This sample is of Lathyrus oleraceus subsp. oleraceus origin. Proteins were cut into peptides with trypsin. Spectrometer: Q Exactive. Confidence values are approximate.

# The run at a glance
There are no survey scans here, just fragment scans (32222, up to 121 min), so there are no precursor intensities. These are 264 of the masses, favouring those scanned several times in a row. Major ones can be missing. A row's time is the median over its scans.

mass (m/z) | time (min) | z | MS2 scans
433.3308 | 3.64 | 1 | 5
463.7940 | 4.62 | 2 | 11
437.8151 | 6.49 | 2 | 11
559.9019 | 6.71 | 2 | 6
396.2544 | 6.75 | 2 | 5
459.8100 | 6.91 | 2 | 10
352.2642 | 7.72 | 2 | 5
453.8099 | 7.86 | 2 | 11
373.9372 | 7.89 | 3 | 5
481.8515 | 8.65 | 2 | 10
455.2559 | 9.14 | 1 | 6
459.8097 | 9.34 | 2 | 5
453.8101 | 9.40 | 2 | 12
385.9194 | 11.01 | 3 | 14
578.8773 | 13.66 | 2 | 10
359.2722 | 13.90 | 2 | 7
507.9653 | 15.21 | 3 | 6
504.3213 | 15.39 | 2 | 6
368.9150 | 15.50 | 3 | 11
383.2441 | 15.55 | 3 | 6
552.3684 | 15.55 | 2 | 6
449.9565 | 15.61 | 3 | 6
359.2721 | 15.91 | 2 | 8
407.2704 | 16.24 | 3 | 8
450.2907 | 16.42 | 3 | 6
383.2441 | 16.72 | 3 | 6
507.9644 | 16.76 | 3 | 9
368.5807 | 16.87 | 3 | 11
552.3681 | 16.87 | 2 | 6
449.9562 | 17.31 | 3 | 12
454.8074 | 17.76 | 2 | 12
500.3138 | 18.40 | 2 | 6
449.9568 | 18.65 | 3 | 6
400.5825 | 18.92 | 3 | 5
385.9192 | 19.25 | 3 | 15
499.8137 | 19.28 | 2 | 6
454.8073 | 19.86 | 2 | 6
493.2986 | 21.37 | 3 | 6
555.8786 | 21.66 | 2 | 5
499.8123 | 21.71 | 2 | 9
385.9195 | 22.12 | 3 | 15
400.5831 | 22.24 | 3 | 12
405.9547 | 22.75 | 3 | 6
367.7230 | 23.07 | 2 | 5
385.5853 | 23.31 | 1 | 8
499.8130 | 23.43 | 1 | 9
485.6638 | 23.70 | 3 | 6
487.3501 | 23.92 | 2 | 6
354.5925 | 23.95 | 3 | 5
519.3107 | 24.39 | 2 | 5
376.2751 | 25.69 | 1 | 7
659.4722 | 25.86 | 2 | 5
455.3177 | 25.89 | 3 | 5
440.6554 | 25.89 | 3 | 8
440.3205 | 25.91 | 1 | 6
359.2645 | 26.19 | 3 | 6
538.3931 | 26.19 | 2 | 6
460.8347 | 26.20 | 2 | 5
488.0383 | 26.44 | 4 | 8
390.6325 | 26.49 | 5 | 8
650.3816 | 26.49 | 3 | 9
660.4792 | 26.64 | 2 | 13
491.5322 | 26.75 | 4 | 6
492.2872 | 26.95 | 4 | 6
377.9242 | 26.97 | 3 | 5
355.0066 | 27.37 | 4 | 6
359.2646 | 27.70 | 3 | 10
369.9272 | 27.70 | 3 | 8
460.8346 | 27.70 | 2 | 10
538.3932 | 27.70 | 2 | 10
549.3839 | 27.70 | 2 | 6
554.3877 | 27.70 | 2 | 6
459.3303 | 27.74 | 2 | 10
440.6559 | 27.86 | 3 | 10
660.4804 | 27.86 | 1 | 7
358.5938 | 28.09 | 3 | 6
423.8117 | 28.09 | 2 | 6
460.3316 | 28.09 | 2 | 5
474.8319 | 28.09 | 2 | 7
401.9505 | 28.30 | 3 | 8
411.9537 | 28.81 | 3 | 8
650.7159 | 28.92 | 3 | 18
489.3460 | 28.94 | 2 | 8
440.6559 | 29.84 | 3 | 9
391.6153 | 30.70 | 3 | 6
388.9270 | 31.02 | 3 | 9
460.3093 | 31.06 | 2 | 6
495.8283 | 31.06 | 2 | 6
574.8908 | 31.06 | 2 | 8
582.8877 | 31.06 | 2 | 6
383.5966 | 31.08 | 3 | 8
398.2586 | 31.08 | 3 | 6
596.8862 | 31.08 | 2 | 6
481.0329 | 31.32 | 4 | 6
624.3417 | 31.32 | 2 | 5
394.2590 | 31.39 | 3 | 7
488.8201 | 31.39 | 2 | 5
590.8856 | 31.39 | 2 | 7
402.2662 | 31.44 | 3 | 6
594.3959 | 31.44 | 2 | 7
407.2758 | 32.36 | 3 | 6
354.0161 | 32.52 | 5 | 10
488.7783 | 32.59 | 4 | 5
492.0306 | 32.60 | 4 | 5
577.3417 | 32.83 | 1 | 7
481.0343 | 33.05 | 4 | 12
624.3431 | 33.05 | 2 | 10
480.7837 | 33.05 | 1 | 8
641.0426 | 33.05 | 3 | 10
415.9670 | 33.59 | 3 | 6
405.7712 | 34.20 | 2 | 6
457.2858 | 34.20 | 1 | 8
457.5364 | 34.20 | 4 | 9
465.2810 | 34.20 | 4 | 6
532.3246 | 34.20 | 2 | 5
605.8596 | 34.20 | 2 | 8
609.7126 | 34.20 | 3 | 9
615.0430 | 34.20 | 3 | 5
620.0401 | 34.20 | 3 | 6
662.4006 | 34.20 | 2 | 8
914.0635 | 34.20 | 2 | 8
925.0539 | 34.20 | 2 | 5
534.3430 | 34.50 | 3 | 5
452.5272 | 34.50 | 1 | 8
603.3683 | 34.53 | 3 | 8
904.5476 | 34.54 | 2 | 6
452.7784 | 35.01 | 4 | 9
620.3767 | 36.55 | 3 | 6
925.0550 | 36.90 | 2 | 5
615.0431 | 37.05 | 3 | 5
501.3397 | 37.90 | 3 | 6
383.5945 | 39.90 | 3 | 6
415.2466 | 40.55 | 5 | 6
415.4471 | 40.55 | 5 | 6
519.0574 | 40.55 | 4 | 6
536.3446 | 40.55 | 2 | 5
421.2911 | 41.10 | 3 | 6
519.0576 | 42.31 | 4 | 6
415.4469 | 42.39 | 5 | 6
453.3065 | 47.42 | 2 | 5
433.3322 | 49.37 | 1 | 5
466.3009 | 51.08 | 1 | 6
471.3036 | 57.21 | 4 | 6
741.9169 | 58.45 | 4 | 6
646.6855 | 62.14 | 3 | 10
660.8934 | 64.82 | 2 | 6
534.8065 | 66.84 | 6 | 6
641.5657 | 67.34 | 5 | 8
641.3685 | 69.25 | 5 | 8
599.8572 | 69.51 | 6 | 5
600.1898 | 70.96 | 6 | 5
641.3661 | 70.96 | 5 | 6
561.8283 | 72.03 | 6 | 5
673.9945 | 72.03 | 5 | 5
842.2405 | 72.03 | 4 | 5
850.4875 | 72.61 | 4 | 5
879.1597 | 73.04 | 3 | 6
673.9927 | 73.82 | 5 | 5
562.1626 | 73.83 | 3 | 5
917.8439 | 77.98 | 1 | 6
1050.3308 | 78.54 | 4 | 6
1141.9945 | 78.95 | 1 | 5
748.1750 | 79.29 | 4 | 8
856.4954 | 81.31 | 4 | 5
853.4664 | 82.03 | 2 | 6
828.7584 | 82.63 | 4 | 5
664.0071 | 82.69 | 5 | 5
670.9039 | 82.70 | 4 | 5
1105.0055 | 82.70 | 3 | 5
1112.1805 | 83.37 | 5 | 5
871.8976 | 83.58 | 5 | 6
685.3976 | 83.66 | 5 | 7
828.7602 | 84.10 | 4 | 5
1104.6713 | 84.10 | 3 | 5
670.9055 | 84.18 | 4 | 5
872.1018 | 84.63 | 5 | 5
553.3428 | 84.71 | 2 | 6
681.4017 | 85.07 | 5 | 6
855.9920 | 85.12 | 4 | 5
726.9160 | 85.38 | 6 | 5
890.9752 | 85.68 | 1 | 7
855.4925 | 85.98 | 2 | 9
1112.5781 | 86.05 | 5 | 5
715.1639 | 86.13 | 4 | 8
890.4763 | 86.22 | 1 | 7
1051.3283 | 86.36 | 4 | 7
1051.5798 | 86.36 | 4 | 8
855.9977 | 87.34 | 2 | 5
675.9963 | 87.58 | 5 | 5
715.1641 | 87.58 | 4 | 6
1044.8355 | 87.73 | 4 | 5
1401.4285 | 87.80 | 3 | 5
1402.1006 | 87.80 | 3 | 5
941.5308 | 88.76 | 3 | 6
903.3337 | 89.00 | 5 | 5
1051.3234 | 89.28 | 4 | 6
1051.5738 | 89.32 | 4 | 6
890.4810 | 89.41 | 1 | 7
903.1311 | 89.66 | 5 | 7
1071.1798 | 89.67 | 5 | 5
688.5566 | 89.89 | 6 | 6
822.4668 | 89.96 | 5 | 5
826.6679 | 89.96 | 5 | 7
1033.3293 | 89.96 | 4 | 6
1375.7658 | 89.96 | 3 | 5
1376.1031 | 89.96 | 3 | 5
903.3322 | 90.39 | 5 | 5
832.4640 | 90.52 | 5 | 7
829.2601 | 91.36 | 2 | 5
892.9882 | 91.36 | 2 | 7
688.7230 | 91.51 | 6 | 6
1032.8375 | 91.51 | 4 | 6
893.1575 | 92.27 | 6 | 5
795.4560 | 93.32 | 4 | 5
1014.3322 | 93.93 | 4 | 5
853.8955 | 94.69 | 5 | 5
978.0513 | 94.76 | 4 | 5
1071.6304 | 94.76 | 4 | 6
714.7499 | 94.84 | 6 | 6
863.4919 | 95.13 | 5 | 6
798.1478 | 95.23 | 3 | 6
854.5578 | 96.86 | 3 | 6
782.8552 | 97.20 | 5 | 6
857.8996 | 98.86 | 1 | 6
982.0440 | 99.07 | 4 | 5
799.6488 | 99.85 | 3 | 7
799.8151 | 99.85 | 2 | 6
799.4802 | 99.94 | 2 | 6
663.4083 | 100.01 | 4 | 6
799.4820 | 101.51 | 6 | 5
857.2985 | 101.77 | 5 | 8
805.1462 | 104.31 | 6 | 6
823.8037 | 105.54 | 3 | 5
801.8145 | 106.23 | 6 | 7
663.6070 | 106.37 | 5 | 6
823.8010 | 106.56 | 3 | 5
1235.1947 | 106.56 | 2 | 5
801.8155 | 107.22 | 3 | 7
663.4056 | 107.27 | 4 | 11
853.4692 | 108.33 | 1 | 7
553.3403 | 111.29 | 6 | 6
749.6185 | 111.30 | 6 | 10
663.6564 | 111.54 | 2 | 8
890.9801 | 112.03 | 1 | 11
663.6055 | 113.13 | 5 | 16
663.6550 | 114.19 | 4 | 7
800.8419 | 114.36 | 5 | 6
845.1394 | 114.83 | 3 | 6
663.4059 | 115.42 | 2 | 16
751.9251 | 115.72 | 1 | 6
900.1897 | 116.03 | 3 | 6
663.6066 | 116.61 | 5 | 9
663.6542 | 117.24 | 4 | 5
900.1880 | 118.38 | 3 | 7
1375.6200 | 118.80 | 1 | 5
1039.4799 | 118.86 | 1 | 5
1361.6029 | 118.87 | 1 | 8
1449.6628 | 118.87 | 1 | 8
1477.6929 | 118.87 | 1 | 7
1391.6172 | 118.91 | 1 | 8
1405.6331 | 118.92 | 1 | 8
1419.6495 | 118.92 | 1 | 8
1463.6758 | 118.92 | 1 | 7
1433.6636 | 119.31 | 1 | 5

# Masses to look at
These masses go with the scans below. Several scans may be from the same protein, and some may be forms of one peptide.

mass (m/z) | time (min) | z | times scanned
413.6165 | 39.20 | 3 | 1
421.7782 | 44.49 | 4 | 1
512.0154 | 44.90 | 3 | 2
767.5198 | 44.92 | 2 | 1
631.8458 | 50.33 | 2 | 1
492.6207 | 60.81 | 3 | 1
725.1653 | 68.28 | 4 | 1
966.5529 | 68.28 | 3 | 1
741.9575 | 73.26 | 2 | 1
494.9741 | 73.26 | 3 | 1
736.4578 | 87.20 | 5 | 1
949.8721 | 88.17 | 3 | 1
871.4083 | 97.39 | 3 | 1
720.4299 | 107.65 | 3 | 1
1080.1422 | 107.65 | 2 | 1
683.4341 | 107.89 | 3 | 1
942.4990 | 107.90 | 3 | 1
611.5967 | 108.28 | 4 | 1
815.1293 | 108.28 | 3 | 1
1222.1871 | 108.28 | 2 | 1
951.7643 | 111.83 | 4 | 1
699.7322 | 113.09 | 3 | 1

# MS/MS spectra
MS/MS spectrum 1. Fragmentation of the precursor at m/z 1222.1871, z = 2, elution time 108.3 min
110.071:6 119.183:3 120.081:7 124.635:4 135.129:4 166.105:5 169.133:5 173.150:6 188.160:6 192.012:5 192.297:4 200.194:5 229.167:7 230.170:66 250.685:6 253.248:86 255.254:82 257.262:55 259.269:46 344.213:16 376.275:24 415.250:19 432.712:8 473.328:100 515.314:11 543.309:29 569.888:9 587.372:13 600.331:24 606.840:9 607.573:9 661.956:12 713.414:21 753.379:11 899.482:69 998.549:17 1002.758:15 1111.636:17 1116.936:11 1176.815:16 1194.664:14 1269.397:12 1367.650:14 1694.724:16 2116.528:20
Labelled peaks: 376.275 -> y1 +K[TMT6plex], 473.328 -> y2 +P, 587.372 -> y3 +N, 344.213 -> b1 +[TMT6plex]-N, 415.250 -> b2 +A, 543.309 -> b3 +Q, 600.331 -> b4 +G, 713.414 -> b5 +L, 899.482 -> b7 +AD, 998.549 -> b8 +V, 1111.636 -> b9 +L, 1194.664 -> b10-H2O, 515.314 -> a3, 230.170 -> tag ion
ID: [TMT6plex]-NAQGLADVLTEMLSALNPK[TMT6plex]
Conf.: very high, 99%
From: Uncharacterized protein (KIW84_052546, A0A9D4WMY0)

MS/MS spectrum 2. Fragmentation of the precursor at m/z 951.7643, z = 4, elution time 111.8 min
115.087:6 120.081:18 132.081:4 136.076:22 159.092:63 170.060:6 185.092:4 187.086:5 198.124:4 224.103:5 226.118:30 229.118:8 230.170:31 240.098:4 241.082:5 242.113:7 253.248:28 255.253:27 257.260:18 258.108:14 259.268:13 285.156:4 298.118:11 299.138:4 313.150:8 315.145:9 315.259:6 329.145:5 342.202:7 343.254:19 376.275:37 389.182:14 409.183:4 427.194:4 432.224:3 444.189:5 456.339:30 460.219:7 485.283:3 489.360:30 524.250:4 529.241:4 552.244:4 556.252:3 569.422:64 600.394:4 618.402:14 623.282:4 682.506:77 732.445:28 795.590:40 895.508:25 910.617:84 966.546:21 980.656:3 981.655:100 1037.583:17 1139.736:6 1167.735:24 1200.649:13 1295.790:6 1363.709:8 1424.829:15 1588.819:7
Labelled peaks: 376.275 -> y1 +K[TMT6plex], 489.360 -> y2 +L, 618.402 -> y3 +E, 732.445 -> y4 +N, 895.508 -> y5 +Y, 966.546 -> y6 +A, 1037.583 -> y7 +A, 1200.649 -> y8 +Y, 1363.709 -> y9 +Y, 1588.819 -> y11 +PQ, 343.254 -> b1 +[TMT6plex]-I, 456.339 -> b2 +L, 569.422 -> b3 +I, 682.506 -> b4 +L, 795.590 -> b5 +I, 910.617 -> b6 +D, 981.655 -> b7 +A, 1167.735 -> b8 +W, 1295.790 -> b9 +Q, 1424.829 -> b10 +E, 600.394 -> y3-H2O, 315.259 -> a1, 1139.736 -> a8, 185.092 -> int(PS), 198.124 -> int(PQ-CO), 224.103 -> int(GPS-H2O), 226.118 -> int(PQ), 229.118 -> int(ID), 240.098 -> int(QE-H2O), 242.113 -> int(GPS), 258.108 -> int(QE), 313.150 -> int(PSGA), 315.145 -> int(WQ), 329.145 -> int(QEA), 342.202 -> int(LID), 389.182 -> int(PQY), 444.189 -> int(WQE), 460.219 -> int(PSGAF), 552.244 -> int(PQYY), 623.282 -> int(PQYYA), 120.081 -> imm(F), 136.076 -> imm(Y), 159.092 -> imm(W), 230.170 -> tag ion
ID: [TMT6plex]-ILILIDAWQEAFGGPSGAFPQYYAAYNELK[TMT6plex]
Conf.: very high, 99%
From: Uncharacterized protein (KIW84_052546, A0A9D4WMY0)

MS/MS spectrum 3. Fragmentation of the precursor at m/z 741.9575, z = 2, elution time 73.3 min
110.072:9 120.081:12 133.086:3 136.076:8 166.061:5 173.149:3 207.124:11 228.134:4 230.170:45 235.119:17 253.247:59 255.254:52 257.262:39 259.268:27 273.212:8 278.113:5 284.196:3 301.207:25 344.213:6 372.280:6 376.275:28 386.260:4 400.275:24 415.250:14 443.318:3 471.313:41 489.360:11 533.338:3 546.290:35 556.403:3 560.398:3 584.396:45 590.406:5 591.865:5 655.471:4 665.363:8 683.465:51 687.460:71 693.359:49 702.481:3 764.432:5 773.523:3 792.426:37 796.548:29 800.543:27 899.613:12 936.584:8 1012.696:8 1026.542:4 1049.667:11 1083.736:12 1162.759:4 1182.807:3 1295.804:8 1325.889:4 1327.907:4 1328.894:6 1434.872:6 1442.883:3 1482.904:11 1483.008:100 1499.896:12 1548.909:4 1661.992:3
Labelled peaks: 376.275 -> y1 +K[TMT6plex], 702.481 -> y4 +VLN, 386.260 -> b2 +[TMT6plex]-GV, 533.338 -> b3 +F, 1482.904 -> precursor, 120.081 -> imm(F), 230.170 -> tag ion
ID: [TMT6plex]-GVFTFVLNK[TMT6plex]
Conf.: low, 50%
From: 60S acidic ribosomal protein P3 (KIW84_071542, A0A9D4ZW65), if the peptide is right
Another precursor seems to contribute: [TMT6plex]-AVALVLPTLK[TMT6plex]/2 at m/z 742.01, with 400.275 -> b2, 471.313 -> b3, 489.360 -> y2, 584.396 -> b4, 590.406 -> y3, 683.465 -> b5, 687.460 -> y4, 796.548 -> b6, 800.543 -> y5, 899.613 -> y6, 1012.696 -> y7, 1083.736 -> y8, 1182.807 -> y9

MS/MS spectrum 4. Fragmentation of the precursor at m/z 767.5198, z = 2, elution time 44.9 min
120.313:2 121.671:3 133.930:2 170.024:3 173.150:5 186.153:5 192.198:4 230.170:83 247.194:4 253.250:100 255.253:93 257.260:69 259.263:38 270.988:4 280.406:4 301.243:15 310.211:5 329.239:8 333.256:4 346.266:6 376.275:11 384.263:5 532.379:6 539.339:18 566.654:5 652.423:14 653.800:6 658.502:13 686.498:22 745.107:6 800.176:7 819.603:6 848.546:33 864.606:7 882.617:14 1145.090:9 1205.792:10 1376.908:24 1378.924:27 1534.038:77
Labelled peaks: 376.275 -> y1 +K[TMT6plex], 539.339 -> y2 +Y, 652.423 -> y3 +I, 848.546 -> y5 +PV, 1205.792 -> y6 +K[TMT6plex], 329.239 -> b1 +[TMT6plex]-V, 686.498 -> b2 +K[TMT6plex], 882.617 -> b4 +PV, 864.606 -> b4-H2O, 301.243 -> a1, 658.502 -> a2, 1534.038 -> precursor, 310.211 -> int(PVI), 230.170 -> tag ion
ID: [TMT6plex]-VK[TMT6plex]PVIYK[TMT6plex]
Conf.: very high, 98%
From: Enoyl reductase (ER) domain-containing protein (KIW84_015518, A0A9D5BR15)

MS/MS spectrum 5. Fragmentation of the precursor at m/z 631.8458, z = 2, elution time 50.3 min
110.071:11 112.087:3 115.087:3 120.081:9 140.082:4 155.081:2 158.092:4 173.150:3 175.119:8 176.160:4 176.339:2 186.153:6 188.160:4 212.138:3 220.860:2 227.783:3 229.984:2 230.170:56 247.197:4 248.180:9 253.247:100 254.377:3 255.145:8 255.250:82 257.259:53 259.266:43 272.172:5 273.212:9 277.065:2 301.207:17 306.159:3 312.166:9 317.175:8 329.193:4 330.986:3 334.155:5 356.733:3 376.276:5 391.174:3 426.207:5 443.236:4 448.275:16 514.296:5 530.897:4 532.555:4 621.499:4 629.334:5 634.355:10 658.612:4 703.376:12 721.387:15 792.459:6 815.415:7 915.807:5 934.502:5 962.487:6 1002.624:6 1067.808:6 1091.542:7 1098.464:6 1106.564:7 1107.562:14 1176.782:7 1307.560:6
Labelled peaks: 175.119 -> y1 +R, 272.172 -> y2 +P, 329.193 -> y3 +G, 443.236 -> y4 +N, 629.334 -> y6 +SV, 815.415 -> y7 +W, 962.487 -> y8 +F, 301.207 -> b1 +[TMT6plex]-A, 448.275 -> b2 +F, 634.355 -> b3 +W, 721.387 -> b4 +S, 934.502 -> b6 +VN, 158.092 -> y1-NH3, 255.145 -> y2-NH3, 312.166 -> y3-NH3, 426.207 -> y4-NH3, 703.376 -> b4-H2O, 273.212 -> a1, 112.087 -> imm(R-NH3), 120.081 -> imm(F), 230.170 -> tag ion
ID: [TMT6plex]-AFWSVNGPR
Conf.: very high, 99%
From: Protein HGH1 homolog (KIW84_043964, A0A9D5APS1)

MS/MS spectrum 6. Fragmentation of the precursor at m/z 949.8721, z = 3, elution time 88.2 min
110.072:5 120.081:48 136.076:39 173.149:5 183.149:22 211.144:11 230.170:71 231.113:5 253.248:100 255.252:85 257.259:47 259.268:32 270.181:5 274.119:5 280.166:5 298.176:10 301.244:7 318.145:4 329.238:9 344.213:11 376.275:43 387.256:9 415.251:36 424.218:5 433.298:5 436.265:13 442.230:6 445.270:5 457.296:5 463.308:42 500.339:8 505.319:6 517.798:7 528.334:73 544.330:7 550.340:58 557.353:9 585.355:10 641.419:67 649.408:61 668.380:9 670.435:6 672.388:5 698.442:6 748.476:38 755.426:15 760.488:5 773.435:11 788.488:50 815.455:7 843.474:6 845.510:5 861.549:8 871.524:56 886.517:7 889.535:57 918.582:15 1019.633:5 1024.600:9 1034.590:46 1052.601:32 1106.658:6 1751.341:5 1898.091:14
Labelled peaks: 376.275 -> y1 +K[TMT6plex], 463.308 -> y2 +S, 550.340 -> y3 +S, 649.408 -> y4 +V, 748.476 -> y5 +V, 918.582 -> y7 +GL, 1019.633 -> y8 +T, 1106.658 -> y9 +S, 344.213 -> b1 +[TMT6plex]-N, 415.251 -> b2 +A, 528.334 -> b3 +I, 641.419 -> b4 +L, 788.488 -> b5 +F, 889.535 -> b6 +T, 1052.601 -> b7 +Y, 871.524 -> b6-H2O, 1034.590 -> b7-H2O, 387.256 -> a2, 500.339 -> a3, 760.488 -> a5, 1024.600 -> a7, 183.149 -> int(PL-CO), 211.144 -> int(PL), 270.181 -> int(GLV), 280.166 -> int(PLS-H2O), 298.176 -> int(PLS), 442.230 -> int(PLSGS), 120.081 -> imm(F), 136.076 -> imm(Y), 230.170 -> tag ion
ID: [TMT6plex]-NAILFTYPLSGSFTSTGLVVSSK[TMT6plex]
Conf.: very high, 99%
From: Signal peptidase complex subunit 2 (KIW84_021167, A0A9D5B9L4)

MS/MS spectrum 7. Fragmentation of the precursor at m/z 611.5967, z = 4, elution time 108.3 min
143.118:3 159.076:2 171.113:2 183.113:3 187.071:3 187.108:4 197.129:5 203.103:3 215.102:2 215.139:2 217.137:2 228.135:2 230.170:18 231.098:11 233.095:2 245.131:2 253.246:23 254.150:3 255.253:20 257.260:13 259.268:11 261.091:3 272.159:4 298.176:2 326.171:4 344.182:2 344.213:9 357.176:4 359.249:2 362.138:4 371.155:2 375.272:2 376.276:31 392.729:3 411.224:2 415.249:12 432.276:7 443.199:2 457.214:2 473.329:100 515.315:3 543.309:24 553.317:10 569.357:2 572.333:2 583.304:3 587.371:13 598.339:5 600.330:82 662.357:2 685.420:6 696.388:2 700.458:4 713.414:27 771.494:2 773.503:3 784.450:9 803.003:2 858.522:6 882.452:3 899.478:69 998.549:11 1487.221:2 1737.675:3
Same neutral mass as scan 1, at another charge and at about the same time. Shared peaks include scan 1's b3, b4, b5, b7, b8, y1, y2 and y3.
Labelled peaks: 376.276 -> y1 +K[TMT6plex], 473.329 -> y2 +P, 587.371 -> y3 +N, 700.458 -> y4 +L, 771.494 -> y5 +A, 858.522 -> y6 +S, 344.213 -> b1 +[TMT6plex]-N, 415.249 -> b2 +A, 543.309 -> b3 +Q, 600.330 -> b4 +G, 713.414 -> b5 +L, 784.450 -> b6 +A, 899.478 -> b7 +D, 998.549 -> b8 +V, 359.249 -> y1-NH3, 569.357 -> y3-H2O, 583.304 -> b4-NH3, 696.388 -> b5-NH3, 882.452 -> b7-NH3, 515.315 -> a3, 572.333 -> a4, 685.420 -> a5, 143.118 -> int(GL-CO), 159.076 -> int(SA), 171.113 -> int(GL), 187.071 -> int(AD), 187.108 -> int(DV-CO), 197.129 -> int(LT-H2O), 203.103 -> int(TE-CO), 215.102 -> int(DV), 215.139 -> int(LT), 217.137 -> int(ML-CO), 228.135 -> int(LN), 231.098 -> int(TE), 233.095 -> int(EM-CO), 245.131 -> int(ML), 254.150 -> int(LSA-H2O), 261.091 -> int(EM), 272.159 -> int(LSA), 326.171 -> int(LTE-H2O), 344.182 -> int(LTE), 357.176 -> int(GLAD), 362.138 -> int(TEM), 230.170 -> tag ion
ID: [TMT6plex]-NAQGLADVLTEMLSALNPK[TMT6plex]
Conf.: very high, 99%
From: Uncharacterized protein (KIW84_052546, A0A9D4WMY0)

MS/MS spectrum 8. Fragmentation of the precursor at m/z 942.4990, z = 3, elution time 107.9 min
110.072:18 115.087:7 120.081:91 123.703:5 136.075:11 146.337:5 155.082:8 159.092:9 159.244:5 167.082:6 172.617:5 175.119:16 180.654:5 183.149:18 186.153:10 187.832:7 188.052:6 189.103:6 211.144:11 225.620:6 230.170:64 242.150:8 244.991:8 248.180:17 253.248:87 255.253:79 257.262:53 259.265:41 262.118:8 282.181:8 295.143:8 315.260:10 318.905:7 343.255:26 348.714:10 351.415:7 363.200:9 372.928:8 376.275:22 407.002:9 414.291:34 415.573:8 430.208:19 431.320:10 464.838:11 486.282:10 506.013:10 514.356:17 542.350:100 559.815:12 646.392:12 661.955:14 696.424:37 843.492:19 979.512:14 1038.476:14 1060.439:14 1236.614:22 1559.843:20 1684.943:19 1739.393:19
Labelled peaks: 175.119 -> y1 +R, 363.200 -> y3 +ST, 646.392 -> y6 +GIL, 979.512 -> y9 +C[+45.9877]LA, 1236.614 -> y12 +AGE, 343.255 -> b1 +[+229.1629]-L, 414.291 -> b2 +A, 542.350 -> b3 +Q, 696.424 -> b5 +PG, 843.492 -> b6 +F, 315.260 -> a1, 514.356 -> a3, 242.150 -> int(LAG), 282.181 -> int(PLA), 430.208 -> int(QPGF), 120.081 -> imm(F), 230.170 -> tag ion
ID: [+229.1629]-LAQPGFQFFNPLAGEC[+45.9877]LAGILSTR
Conf.: high, 90%
From: a variant or close relative of Hypersensitive-induced response protein 4 (KIW84_013176, A0A9D5BJB3)

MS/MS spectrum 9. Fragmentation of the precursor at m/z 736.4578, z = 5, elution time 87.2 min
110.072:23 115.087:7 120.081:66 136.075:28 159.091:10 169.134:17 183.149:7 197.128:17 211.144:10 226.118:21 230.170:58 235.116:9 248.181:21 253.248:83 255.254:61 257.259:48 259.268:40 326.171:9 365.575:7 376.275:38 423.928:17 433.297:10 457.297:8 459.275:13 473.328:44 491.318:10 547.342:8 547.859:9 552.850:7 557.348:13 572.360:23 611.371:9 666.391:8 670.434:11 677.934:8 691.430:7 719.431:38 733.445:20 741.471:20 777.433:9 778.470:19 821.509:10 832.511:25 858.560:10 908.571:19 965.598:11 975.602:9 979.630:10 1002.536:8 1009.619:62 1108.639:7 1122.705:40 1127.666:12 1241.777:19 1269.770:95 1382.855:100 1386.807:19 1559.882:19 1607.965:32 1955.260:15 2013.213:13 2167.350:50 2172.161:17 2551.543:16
Labelled peaks: 376.275 -> y1 +K[TMT6plex], 858.560 -> y6, 1127.666 -> y9 +PGD, 1955.260 -> y12 +K[TMT6plex]LK[TMT6plex], 2167.350 -> y14 +PD, 459.275 -> b2 +[TMT6plex]-QT, 572.360 -> b3 +I, 719.431 -> b4 +F, 832.511 -> b5 +L, 691.430 -> a4, 120.081 -> imm(F), 230.170 -> tag ion
ID: [TMT6plex]-QTIFLPVVGLVDPDK[TMT6plex]LK[TMT6plex]PGDLVGVNK[TMT6plex]
Conf.: high, 90%
From: TATA-binding protein (KIW84_015806, A0A9D5H0W8)

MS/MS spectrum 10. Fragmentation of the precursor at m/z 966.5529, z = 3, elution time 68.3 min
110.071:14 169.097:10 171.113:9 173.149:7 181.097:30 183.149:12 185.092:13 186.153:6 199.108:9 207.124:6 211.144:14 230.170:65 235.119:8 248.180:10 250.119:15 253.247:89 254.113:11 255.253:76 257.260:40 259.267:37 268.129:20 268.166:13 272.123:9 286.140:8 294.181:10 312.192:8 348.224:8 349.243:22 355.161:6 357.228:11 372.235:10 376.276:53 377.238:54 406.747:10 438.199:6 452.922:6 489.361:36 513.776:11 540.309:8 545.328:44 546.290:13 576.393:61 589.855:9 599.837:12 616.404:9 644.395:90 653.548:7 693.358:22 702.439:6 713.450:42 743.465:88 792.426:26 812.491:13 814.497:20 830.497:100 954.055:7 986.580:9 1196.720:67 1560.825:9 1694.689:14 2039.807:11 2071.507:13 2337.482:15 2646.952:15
Labelled peaks: 376.276 -> y1 +K[TMT6plex], 489.361 -> y2 +I, 576.393 -> y3 +S, 713.450 -> y4 +H, 357.228 -> y4 2+, 814.497 -> y5 +T, 986.580 -> y7 +TA, 1196.720 -> y9 +PL, 377.238 -> b1 +[TMT6plex]-F, 545.328 -> b3 +PA, 644.395 -> b4 +V, 743.465 -> b5 +V, 830.497 -> b6 +S, 348.224 -> y4-H2O 2+, 589.855 -> y9-H2O 2+, 812.491 -> b6-H2O, 349.243 -> a1, 616.404 -> a4, 169.097 -> int(PA), 171.113 -> int(AV), 181.097 -> int(PT-H2O), 183.149 -> int(LP-CO), 185.092 -> int(SP), 199.108 -> int(PT), 211.144 -> int(LP), 254.113 -> int(SPS-H2O), 268.129 -> int(PST-H2O), 268.166 -> int(PAV), 272.123 -> int(SPS), 286.140 -> int(PST), 294.181 -> int(PTL-H2O), 312.192 -> int(PTL), 110.071 -> imm(H), 230.170 -> tag ion
ID: [TMT6plex]-FPAVVSPSTTSSPTLPLTATHSIK[TMT6plex]
Conf.: very high, 99%
From: TauD/TfdA-like domain-containing protein (KIW84_058132, A0A9D4X470)

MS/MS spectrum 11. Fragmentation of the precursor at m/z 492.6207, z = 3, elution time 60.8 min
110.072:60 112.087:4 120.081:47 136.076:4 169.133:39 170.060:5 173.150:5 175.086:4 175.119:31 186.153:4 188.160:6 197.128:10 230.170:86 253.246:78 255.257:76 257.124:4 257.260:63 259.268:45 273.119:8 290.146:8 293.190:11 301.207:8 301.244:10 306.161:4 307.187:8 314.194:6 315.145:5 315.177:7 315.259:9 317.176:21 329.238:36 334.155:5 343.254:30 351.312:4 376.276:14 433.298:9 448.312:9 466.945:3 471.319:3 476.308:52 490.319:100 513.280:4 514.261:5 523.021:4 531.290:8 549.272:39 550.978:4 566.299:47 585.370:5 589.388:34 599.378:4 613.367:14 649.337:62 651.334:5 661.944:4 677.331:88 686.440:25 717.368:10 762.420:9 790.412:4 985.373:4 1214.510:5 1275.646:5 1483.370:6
Labelled peaks: 376.276 -> y1 +K[+229.1629], 433.298 -> y2 +G, 490.319 -> y3 +G, 589.388 -> y4 +V, 686.440 -> y5 +P, 343.254 -> b1 +[+229.1629]-L, 549.272 -> b3 +C[+45.9877]G, 677.331 -> b4 +Q, 790.412 -> b5 +I, 315.259 -> a1, 649.337 -> a4, 762.420 -> a5, 230.170 -> tag ion
ID: [+229.1629]-LC[+45.9877]GQIPVGGK[+229.1629]
Conf.: high, 90%
From: Leucine-rich repeat-containing N-terminal plant-type domain-containing protein (KIW84_031780, A0A9D4XRJ8)

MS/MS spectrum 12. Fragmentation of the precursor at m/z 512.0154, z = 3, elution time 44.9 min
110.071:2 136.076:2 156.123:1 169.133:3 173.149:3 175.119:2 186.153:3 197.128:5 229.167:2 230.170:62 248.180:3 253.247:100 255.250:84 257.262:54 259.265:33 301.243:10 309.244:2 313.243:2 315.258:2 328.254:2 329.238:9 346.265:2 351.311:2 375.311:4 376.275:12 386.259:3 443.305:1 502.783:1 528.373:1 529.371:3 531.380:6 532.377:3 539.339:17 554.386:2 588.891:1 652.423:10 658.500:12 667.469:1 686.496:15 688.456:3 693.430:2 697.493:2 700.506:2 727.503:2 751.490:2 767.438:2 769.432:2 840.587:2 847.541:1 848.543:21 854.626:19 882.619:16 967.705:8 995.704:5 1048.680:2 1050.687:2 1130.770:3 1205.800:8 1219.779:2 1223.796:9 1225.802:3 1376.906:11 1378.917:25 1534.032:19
The same neutral mass as scan 4, in a different charge state and at about the same time. Recurring here: scan 4's b1, b2, b4, y1, y2, y3, y5 and y6.
Labelled peaks: 376.275 -> y1 +K[TMT6plex], 539.339 -> y2 +Y, 652.423 -> y3 +I, 751.490 -> y4 +V, 848.543 -> y5 +P, 1205.800 -> y6 +K[TMT6plex], 329.238 -> b1 +[TMT6plex]-V, 686.496 -> b2 +K[TMT6plex], 882.619 -> b4 +PV, 995.704 -> b5 +I, 301.243 -> a1, 658.500 -> a2, 854.626 -> a4, 967.705 -> a5, 1534.032 -> precursor, 554.386 -> int(K[TMT6plex]PV), 667.469 -> int(K[TMT6plex]PVI), 136.076 -> imm(Y), 230.170 -> tag ion
ID: [TMT6plex]-VK[TMT6plex]PVIYK[TMT6plex]
Conf.: very high, 99%
From: Enoyl reductase (ER) domain-containing protein (KIW84_015518, A0A9D5BR15)

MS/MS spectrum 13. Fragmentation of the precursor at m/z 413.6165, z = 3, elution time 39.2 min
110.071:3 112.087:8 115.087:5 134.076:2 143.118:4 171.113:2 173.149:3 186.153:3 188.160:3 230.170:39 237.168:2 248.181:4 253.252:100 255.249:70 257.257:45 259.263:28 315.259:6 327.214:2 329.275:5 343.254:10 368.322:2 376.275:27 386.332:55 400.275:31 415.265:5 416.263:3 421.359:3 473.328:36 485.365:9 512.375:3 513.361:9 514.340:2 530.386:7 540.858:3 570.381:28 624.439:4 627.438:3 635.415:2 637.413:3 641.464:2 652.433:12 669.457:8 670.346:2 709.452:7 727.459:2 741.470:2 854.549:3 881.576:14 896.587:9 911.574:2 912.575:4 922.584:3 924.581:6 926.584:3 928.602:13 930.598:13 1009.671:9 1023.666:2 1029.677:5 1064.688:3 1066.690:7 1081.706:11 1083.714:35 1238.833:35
Labelled peaks: 376.275 -> y1 +K[TMT6plex], 473.328 -> y2 +P, 237.168 -> y2 2+, 570.381 -> y3 +P, 896.587 -> y6 +GIR, 343.254 -> b1 +[TMT6plex]-L, 400.275 -> b2 +G, 513.361 -> b3 +I, 669.457 -> b4 +R, 709.452 -> y4-NH3, 652.433 -> b4-NH3, 315.259 -> a1, 485.365 -> a3, 641.464 -> a4, 1238.833 -> precursor, 327.214 -> int(GIR), 112.087 -> imm(R-NH3), 230.170 -> tag ion
ID: [TMT6plex]-LGIRPPK[TMT6plex]
Conf.: very high, 99%
From: TATA-binding protein (KIW84_015806, A0A9D5H0W8)

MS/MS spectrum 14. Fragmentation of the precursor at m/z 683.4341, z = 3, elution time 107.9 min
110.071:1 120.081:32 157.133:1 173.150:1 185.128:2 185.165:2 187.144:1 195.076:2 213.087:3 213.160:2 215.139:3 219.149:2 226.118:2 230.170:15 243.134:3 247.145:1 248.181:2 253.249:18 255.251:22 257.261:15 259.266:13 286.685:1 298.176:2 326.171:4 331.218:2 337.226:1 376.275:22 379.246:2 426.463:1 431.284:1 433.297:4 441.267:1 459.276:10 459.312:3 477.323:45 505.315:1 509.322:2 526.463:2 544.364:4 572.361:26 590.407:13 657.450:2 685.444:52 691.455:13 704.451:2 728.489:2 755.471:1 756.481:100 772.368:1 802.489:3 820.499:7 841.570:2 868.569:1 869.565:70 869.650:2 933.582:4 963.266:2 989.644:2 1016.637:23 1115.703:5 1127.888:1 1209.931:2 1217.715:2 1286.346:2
Labelled peaks: 376.275 -> y1 +K[TMT6plex], 477.323 -> y2 +T, 590.407 -> y3 +L, 691.455 -> y4 +T, 820.499 -> y5 +E, 933.582 -> y6 +L, 331.218 -> b1 +[TMT6plex]-T, 459.276 -> b2 +Q, 572.361 -> b3 +L, 685.444 -> b4 +L, 756.481 -> b5 +A, 869.565 -> b6 +L, 1016.637 -> b7 +F, 1115.703 -> b8 +V, 459.312 -> y2-H2O, 337.226 -> y4-H2O 2+, 802.489 -> y5-H2O, 441.267 -> b2-H2O, 431.284 -> a2, 544.364 -> a3, 657.450 -> a4, 728.489 -> a5, 841.570 -> a6, 157.133 -> int(LA-CO), 185.128 -> int(LA), 185.165 -> int(VL-CO), 187.144 -> int(TL-CO), 213.160 -> int(VL), 215.139 -> int(TL), 219.149 -> int(FV-CO), 243.134 -> int(LE), 247.145 -> int(FV), 120.081 -> imm(F), 230.170 -> tag ion
ID: [TMT6plex]-TQLLALFVLETLTK[TMT6plex]
Conf.: very high, 99%
From: Uncharacterized protein (KIW84_052546, A0A9D4WMY0)

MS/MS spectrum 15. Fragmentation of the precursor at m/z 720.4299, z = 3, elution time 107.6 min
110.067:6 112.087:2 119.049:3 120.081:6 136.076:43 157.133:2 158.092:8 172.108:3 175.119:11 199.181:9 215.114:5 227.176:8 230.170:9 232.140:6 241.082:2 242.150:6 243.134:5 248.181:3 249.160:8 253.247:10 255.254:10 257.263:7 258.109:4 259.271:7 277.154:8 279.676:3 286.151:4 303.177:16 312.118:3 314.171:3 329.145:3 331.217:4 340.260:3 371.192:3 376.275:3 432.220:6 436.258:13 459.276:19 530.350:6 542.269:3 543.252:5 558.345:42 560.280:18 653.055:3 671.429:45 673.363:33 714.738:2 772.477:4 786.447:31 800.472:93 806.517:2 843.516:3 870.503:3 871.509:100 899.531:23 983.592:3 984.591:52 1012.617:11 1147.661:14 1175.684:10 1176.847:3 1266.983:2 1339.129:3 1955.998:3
Labelled peaks: 175.119 -> y1 +R, 232.140 -> y2 +G, 303.177 -> y3 +A, 432.220 -> y4 +E, 560.280 -> y5 +Q, 673.363 -> y6 +L, 786.447 -> y7 +L, 899.531 -> y8 +I, 1012.617 -> y9 +L, 1175.684 -> y10 +Y, 331.217 -> b1 +[TMT6plex]-T, 459.276 -> b2 +Q, 558.345 -> b3 +V, 671.429 -> b4 +L, 800.472 -> b5 +E, 871.509 -> b6 +A, 984.591 -> b7 +I, 1147.661 -> b8 +Y, 158.092 -> y1-NH3, 215.114 -> y2-NH3, 286.151 -> y3-NH3, 542.269 -> y5-H2O, 543.252 -> y5-NH3, 530.350 -> a3, 772.477 -> a5, 843.516 -> a6, 199.181 -> int(LI-CO), 227.176 -> int(LI), 242.150 -> int(LQ), 243.134 -> int(LE), 249.160 -> int(IY-CO), 258.109 -> int(QE), 277.154 -> int(IY), 314.171 -> int(LEA), 329.145 -> int(QEA), 340.260 -> int(LIL), 371.192 -> int(LQE), 112.087 -> imm(R-NH3), 136.076 -> imm(Y), 230.170 -> tag ion
ID: [TMT6plex]-TQVLEAIYLILLQEAGR
Conf.: very high, 99%
From: Protein HGH1 homolog (KIW84_043964, A0A9D5APS1)

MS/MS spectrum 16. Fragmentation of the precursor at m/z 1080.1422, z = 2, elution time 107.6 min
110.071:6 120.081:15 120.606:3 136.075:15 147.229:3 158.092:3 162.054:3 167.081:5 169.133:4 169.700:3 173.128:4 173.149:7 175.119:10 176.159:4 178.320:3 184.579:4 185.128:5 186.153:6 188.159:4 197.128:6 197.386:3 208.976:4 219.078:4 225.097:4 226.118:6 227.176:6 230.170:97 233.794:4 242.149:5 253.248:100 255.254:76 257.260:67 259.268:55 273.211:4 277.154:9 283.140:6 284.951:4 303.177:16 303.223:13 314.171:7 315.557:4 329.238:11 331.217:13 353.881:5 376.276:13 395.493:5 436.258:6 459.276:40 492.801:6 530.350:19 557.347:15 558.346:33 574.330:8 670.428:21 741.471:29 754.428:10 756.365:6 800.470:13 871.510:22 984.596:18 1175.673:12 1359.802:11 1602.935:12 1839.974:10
The same neutral mass as scan 15, at another charge and at about the same time. Shared peaks include that scan's b2, b3, b5, b6, b7, y1, y3 and y10.
Labelled peaks: 175.119 -> y1 +R, 303.177 -> y3 +AG, 1175.673 -> y10, 1359.802 -> y12 +AI, 331.217 -> b1 +[TMT6plex]-T, 459.276 -> b2 +Q, 558.346 -> b3 +V, 800.470 -> b5 +LE, 871.510 -> b6 +A, 984.596 -> b7 +I, 158.092 -> y1-NH3, 303.223 -> a1, 530.350 -> a3, 314.171 -> int(LEA), 136.075 -> imm(Y), 230.170 -> tag ion
ID: [TMT6plex]-TQVLEAIYLILLQEAGR
Conf.: very high, 99%
From: Protein HGH1 homolog (KIW84_043964, A0A9D5APS1)

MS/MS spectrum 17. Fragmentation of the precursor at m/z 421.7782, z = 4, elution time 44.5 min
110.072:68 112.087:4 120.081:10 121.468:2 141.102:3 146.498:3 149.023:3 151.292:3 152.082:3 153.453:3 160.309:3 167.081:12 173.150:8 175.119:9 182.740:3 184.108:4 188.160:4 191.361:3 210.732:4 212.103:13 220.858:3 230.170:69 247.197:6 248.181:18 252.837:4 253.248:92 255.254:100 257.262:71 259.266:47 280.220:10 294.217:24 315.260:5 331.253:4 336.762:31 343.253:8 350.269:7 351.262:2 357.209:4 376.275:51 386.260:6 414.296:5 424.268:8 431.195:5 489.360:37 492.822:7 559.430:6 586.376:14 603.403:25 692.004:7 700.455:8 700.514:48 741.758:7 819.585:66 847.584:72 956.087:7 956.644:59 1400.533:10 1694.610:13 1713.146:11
Labelled peaks: 376.275 -> y1 +K[TMT6plex], 489.360 -> y2 +L, 603.403 -> y3 +N, 700.455 -> y4 +P, 294.217 -> b1 2+ +[TMT6plex]-K[TMT6plex], 700.514 -> b2 +L, 847.584 -> b3 +F, 492.822 -> b4 2+ +H, 586.376 -> y3-NH3, 559.430 -> a1, 819.585 -> a3, 110.072 -> imm(H), 120.081 -> imm(F), 230.170 -> tag ion
ID: [TMT6plex]-K[TMT6plex]LFHPNLK[TMT6plex]
Conf.: very high, 99%
From: fructokinase (KIW84_058040, A0A9D4X3X4)

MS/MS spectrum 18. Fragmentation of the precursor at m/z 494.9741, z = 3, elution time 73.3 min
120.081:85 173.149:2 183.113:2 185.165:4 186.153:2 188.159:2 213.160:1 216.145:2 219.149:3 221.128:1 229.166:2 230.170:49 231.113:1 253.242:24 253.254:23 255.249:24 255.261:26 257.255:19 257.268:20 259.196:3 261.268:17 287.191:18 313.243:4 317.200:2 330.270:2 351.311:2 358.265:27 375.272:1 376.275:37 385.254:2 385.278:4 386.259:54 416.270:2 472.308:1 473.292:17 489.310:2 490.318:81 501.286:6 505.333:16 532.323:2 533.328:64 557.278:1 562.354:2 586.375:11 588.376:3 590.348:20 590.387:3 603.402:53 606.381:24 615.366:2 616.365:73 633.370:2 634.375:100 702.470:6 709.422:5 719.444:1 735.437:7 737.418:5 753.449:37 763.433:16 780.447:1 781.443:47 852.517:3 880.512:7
Labelled peaks: 376.275 -> y1 +K[TMT6plex], 490.318 -> y2 +N, 603.402 -> y3 +L, 702.470 -> y4 +V, 287.191 -> b1 +[TMT6plex]-G, 386.259 -> b2 +V, 533.328 -> b3 +F, 634.375 -> b4 +T, 781.443 -> b5 +F, 880.512 -> b6 +V, 472.308 -> y2-H2O, 473.292 -> y2-NH3, 586.375 -> y3-NH3, 590.348 -> y8-NH3 2+, 616.365 -> b4-H2O, 763.433 -> b5-H2O, 259.196 -> a1, 358.265 -> a2, 505.333 -> a3, 606.381 -> a4, 753.449 -> a5, 852.517 -> a6, 185.165 -> int(VL-CO), 213.160 -> int(VL), 120.081 -> imm(F), 230.170 -> tag ion
ID: [TMT6plex]-GVFTFVLNK[TMT6plex]
Conf.: very high, 99%
From: 60S acidic ribosomal protein P3 (KIW84_071542, A0A9D4ZW65)

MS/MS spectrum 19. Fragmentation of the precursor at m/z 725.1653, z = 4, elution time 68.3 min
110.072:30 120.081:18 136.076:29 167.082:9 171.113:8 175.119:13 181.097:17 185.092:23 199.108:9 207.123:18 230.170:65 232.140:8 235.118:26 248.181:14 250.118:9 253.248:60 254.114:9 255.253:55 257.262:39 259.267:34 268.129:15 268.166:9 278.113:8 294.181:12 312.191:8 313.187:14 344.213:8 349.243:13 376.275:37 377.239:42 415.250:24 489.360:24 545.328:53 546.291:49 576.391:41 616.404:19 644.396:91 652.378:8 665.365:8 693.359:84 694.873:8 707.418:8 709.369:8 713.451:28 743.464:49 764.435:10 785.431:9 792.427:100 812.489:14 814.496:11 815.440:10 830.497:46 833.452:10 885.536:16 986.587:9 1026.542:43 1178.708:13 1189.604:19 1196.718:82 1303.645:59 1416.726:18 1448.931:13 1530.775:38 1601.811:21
The same neutral mass as scan 10, in a different charge state and at about the same time. Recurring here: scan 10's b6, y1, y2, y3, y4, y5, y7 and y9.
Labelled peaks: 376.275 -> y1 +K[TMT6plex], 489.360 -> y2 +I, 576.391 -> y3 +S, 713.451 -> y4 +H, 814.496 -> y5 +T, 885.536 -> y6 +A, 986.587 -> y7 +T, 1196.718 -> y9 +PL, 377.239 -> b1 +[TMT6plex]-F, 545.328 -> b3 +PA, 644.396 -> b4 +V, 743.464 -> b5 +V, 830.497 -> b6 +S, 1178.708 -> y9-H2O, 812.489 -> b6-H2O, 349.243 -> a1, 616.404 -> a4, 268.166 -> int(PAV), 294.181 -> int(PTL-H2O), 312.191 -> int(PTL), 110.072 -> imm(H), 120.081 -> imm(F), 230.170 -> tag ion
ID: [TMT6plex]-FPAVVSPSTTSSPTLPLTATHSIK[TMT6plex]
Conf.: very high, 99%
From: TauD/TfdA-like domain-containing protein (KIW84_058132, A0A9D4X470)

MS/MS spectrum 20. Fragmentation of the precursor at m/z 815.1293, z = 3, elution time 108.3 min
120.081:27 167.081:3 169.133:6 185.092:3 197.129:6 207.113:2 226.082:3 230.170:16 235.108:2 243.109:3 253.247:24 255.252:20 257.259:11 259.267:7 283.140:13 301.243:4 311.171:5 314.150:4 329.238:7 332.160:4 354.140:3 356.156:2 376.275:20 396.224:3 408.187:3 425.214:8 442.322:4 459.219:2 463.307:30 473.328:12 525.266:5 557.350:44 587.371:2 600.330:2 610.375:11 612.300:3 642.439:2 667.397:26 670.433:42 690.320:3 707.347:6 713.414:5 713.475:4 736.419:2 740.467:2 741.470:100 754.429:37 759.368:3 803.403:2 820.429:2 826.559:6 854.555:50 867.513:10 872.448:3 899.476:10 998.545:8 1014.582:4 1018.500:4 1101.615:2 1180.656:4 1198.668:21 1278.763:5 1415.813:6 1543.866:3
Same neutral mass as scan 1, at another charge and at about the same time. Recurring here: that scan's b4, b5, b7, b8, y1, y2 and y3.
Labelled peaks: 376.275 -> y1 +K[TMT6plex], 473.328 -> y2 +P, 587.371 -> y3 +N, 600.330 -> b4, 713.414 -> b5 +L, 899.476 -> b7 +AD, 998.545 -> b8 +V, 230.170 -> tag ion
ID: [TMT6plex]-NAQGLADVLTEMLSALNPK[TMT6plex]
Conf.: high, 90%
From: Uncharacterized protein (KIW84_052546, A0A9D4WMY0)

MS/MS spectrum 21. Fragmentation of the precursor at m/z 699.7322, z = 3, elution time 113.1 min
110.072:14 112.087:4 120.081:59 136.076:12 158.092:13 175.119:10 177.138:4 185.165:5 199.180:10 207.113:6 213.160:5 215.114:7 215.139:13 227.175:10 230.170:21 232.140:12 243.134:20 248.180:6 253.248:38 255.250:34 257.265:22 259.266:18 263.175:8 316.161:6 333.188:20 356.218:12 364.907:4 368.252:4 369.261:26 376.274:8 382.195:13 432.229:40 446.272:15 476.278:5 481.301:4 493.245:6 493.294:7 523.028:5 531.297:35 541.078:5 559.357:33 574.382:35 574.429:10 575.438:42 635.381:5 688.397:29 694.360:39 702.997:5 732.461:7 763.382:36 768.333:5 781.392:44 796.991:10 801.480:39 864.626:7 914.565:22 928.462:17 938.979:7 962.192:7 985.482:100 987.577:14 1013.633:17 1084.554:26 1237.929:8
Labelled peaks: 175.119 -> y1 +R, 232.140 -> y2 +G, 333.188 -> y3 +T, 446.272 -> y4 +L, 559.357 -> y5 +L, 688.397 -> y6 +E, 801.480 -> y7 +L, 914.565 -> y8 +L, 1013.633 -> y9 +V, 432.229 -> b2 +[TMT6plex]-SD, 531.297 -> b3 +V, 694.360 -> b4 +Y, 781.392 -> b5 +S, 928.462 -> b6 +F, 985.482 -> b7 +G, 1084.554 -> b8 +V, 158.092 -> y1-NH3, 215.114 -> y2-NH3, 316.161 -> y3-NH3, 763.382 -> b5-H2O, 185.165 -> int(VL-CO), 199.180 -> int(LL-CO), 213.160 -> int(VL), 215.139 -> int(LT), 227.175 -> int(LL), 243.134 -> int(LE), 356.218 -> int(LLE), 112.087 -> imm(R-NH3), 120.081 -> imm(F), 136.076 -> imm(Y), 230.170 -> tag ion
ID: [TMT6plex]-SDVYSFGVVLLELLTGR
Conf.: high, 85%
From: non-specific serine/threonine protein kinase (KIW84_013711, A0A9D5GYE7)

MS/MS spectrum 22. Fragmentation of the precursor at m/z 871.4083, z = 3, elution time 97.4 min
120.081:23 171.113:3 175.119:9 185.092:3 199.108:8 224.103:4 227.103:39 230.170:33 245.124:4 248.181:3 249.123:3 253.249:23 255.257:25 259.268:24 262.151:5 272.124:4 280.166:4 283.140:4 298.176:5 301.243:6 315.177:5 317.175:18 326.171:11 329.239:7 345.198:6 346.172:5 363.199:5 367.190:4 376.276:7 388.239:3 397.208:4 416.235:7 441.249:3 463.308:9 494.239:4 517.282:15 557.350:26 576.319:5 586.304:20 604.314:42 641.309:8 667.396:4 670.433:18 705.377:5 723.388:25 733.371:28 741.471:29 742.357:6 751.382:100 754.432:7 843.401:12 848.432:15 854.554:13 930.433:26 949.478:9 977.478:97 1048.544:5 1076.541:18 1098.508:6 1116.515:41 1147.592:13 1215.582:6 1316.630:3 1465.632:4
Labelled peaks: 175.119 -> y1 +R, 262.151 -> y2 +S, 363.199 -> y3 +T, 494.239 -> y4 +M, 641.309 -> y5 +F, 742.357 -> y6 +T, 843.401 -> y7 +T, 930.433 -> y8 +S, 1116.515 -> y9 +W, 1215.582 -> y10 +V, 1316.630 -> y11 +T, 1465.632 -> y12 +C[+45.9877], 345.198 -> b1 +[+229.1629]-D, 416.235 -> b2 +A, 517.282 -> b3 +T, 604.314 -> b4 +S, 751.382 -> b5 +F, 848.432 -> b6 +P, 977.478 -> b7 +E, 1076.541 -> b8 +V, 1147.592 -> b9 +A, 245.124 -> y2-NH3, 346.172 -> y3-NH3, 1098.508 -> y9-H2O, 586.304 -> b4-H2O, 733.371 -> b5-H2O, 388.239 -> a2, 576.319 -> a4, 723.388 -> a5, 949.478 -> a7, 1048.544 -> a8, 171.113 -> int(VA), 199.108 -> int(PE-CO), 227.103 -> int(PE), 249.123 -> int(TF), 326.171 -> int(PEV), 397.208 -> int(PEVA), 120.081 -> imm(F), 230.170 -> tag ion
ID: [+229.1629]-DATSFPEVAC[+45.9877]TVWSTTFMTSR
Conf.: high, 90%
From: Enoyl reductase (ER) domain-containing protein (KIW84_015518, A0A9D5BR15)

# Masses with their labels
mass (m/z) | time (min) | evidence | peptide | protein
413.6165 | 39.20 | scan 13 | [TMT6plex]-LGIRPPK[TMT6plex] | TATA-binding protein (A0A9D5H0W8)
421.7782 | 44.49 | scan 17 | [TMT6plex]-K[TMT6plex]LFHPNLK[TMT6plex] | fructokinase (A0A9D4X3X4)
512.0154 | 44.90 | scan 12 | [TMT6plex]-VK[TMT6plex]PVIYK[TMT6plex] | Enoyl reductase (ER) domain-containing protein (A0A9D5BR15)
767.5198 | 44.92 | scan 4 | [TMT6plex]-VK[TMT6plex]PVIYK[TMT6plex] | Enoyl reductase (ER) domain-containing protein (A0A9D5BR15)
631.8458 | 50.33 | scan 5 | [TMT6plex]-AFWSVNGPR | Protein HGH1 homolog (A0A9D5APS1)
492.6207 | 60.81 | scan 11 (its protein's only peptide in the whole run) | [+229.1629]-LC[+45.9877]GQIPVGGK[+229.1629] | Leucine-rich repeat-containing N-terminal plant-type domain-containing protein (A0A9D4XRJ8) (rests on one peptide)
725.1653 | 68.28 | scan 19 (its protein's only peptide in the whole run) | [TMT6plex]-FPAVVSPSTTSSPTLPLTATHSIK[TMT6plex] | TauD/TfdA-like domain-containing protein (A0A9D4X470) (rests on one peptide)
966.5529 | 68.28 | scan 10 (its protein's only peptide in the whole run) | [TMT6plex]-FPAVVSPSTTSSPTLPLTATHSIK[TMT6plex] | TauD/TfdA-like domain-containing protein (A0A9D4X470) (rests on one peptide)
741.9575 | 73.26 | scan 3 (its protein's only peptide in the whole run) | [TMT6plex]-GVFTFVLNK[TMT6plex] (uncertain) | 60S acidic ribosomal protein P3 (A0A9D4ZW65), if the peptide is right (rests on one peptide)
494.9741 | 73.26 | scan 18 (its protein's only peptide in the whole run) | [TMT6plex]-GVFTFVLNK[TMT6plex] | 60S acidic ribosomal protein P3 (A0A9D4ZW65) (rests on one peptide)
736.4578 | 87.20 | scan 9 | [TMT6plex]-QTIFLPVVGLVDPDK[TMT6plex]LK[TMT6plex]PGDLVGVNK[TMT6plex] | TATA-binding protein (A0A9D5H0W8)
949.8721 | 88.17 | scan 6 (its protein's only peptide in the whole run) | [TMT6plex]-NAILFTYPLSGSFTSTGLVVSSK[TMT6plex] | Signal peptidase complex subunit 2 (A0A9D5B9L4) (rests on one peptide)
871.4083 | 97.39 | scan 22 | [+229.1629]-DATSFPEVAC[+45.9877]TVWSTTFMTSR | Enoyl reductase (ER) domain-containing protein (A0A9D5BR15)
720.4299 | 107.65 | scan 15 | [TMT6plex]-TQVLEAIYLILLQEAGR | Protein HGH1 homolog (A0A9D5APS1)
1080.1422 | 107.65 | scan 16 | [TMT6plex]-TQVLEAIYLILLQEAGR | Protein HGH1 homolog (A0A9D5APS1)
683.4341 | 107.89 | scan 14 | [TMT6plex]-TQLLALFVLETLTK[TMT6plex] | Uncharacterized protein (A0A9D4WMY0)
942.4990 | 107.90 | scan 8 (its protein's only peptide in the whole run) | [+229.1629]-LAQPGFQFFNPLAGEC[+45.9877]LAGILSTR | a variant or close relative of Hypersensitive-induced response protein 4 (A0A9D5BJB3) (rests on one peptide)
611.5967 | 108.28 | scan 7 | [TMT6plex]-NAQGLADVLTEMLSALNPK[TMT6plex] | Uncharacterized protein (A0A9D4WMY0)
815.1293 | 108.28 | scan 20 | [TMT6plex]-NAQGLADVLTEMLSALNPK[TMT6plex] | Uncharacterized protein (A0A9D4WMY0)
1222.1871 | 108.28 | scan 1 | [TMT6plex]-NAQGLADVLTEMLSALNPK[TMT6plex] | Uncharacterized protein (A0A9D4WMY0)
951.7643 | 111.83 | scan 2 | [TMT6plex]-ILILIDAWQEAFGGPSGAFPQYYAAYNELK[TMT6plex] | Uncharacterized protein (A0A9D4WMY0)
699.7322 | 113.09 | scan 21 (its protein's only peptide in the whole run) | [TMT6plex]-SDVYSFGVVLLELLTGR | non-specific serine/threonine protein kinase (A0A9D5GYE7) (rests on one peptide)

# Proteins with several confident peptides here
- Scans 1, 2, 7, 14 and 20: 3 peptides of Uncharacterized protein (KIW84_052546, A0A9D4WMY0). These scans cover residues 57-70, 105-134 and 189-207 of its 508 residues.
- Scans 4, 12 and 22: 2 peptides of Enoyl reductase (ER) domain-containing protein (KIW84_015518, A0A9D5BR15). These scans cover residues 135-155 and 311-317 of its 344 residues.
- Scans 5, 15 and 16: 2 peptides of Protein HGH1 homolog (KIW84_043964, A0A9D5APS1). These scans cover residues 270-286 and 288-296 of its 336 residues.
- Scans 9 and 13: 2 peptides of TATA-binding protein (KIW84_015806, A0A9D5H0W8). These scans cover residues 114-139 and 199-205 of its 423 residues.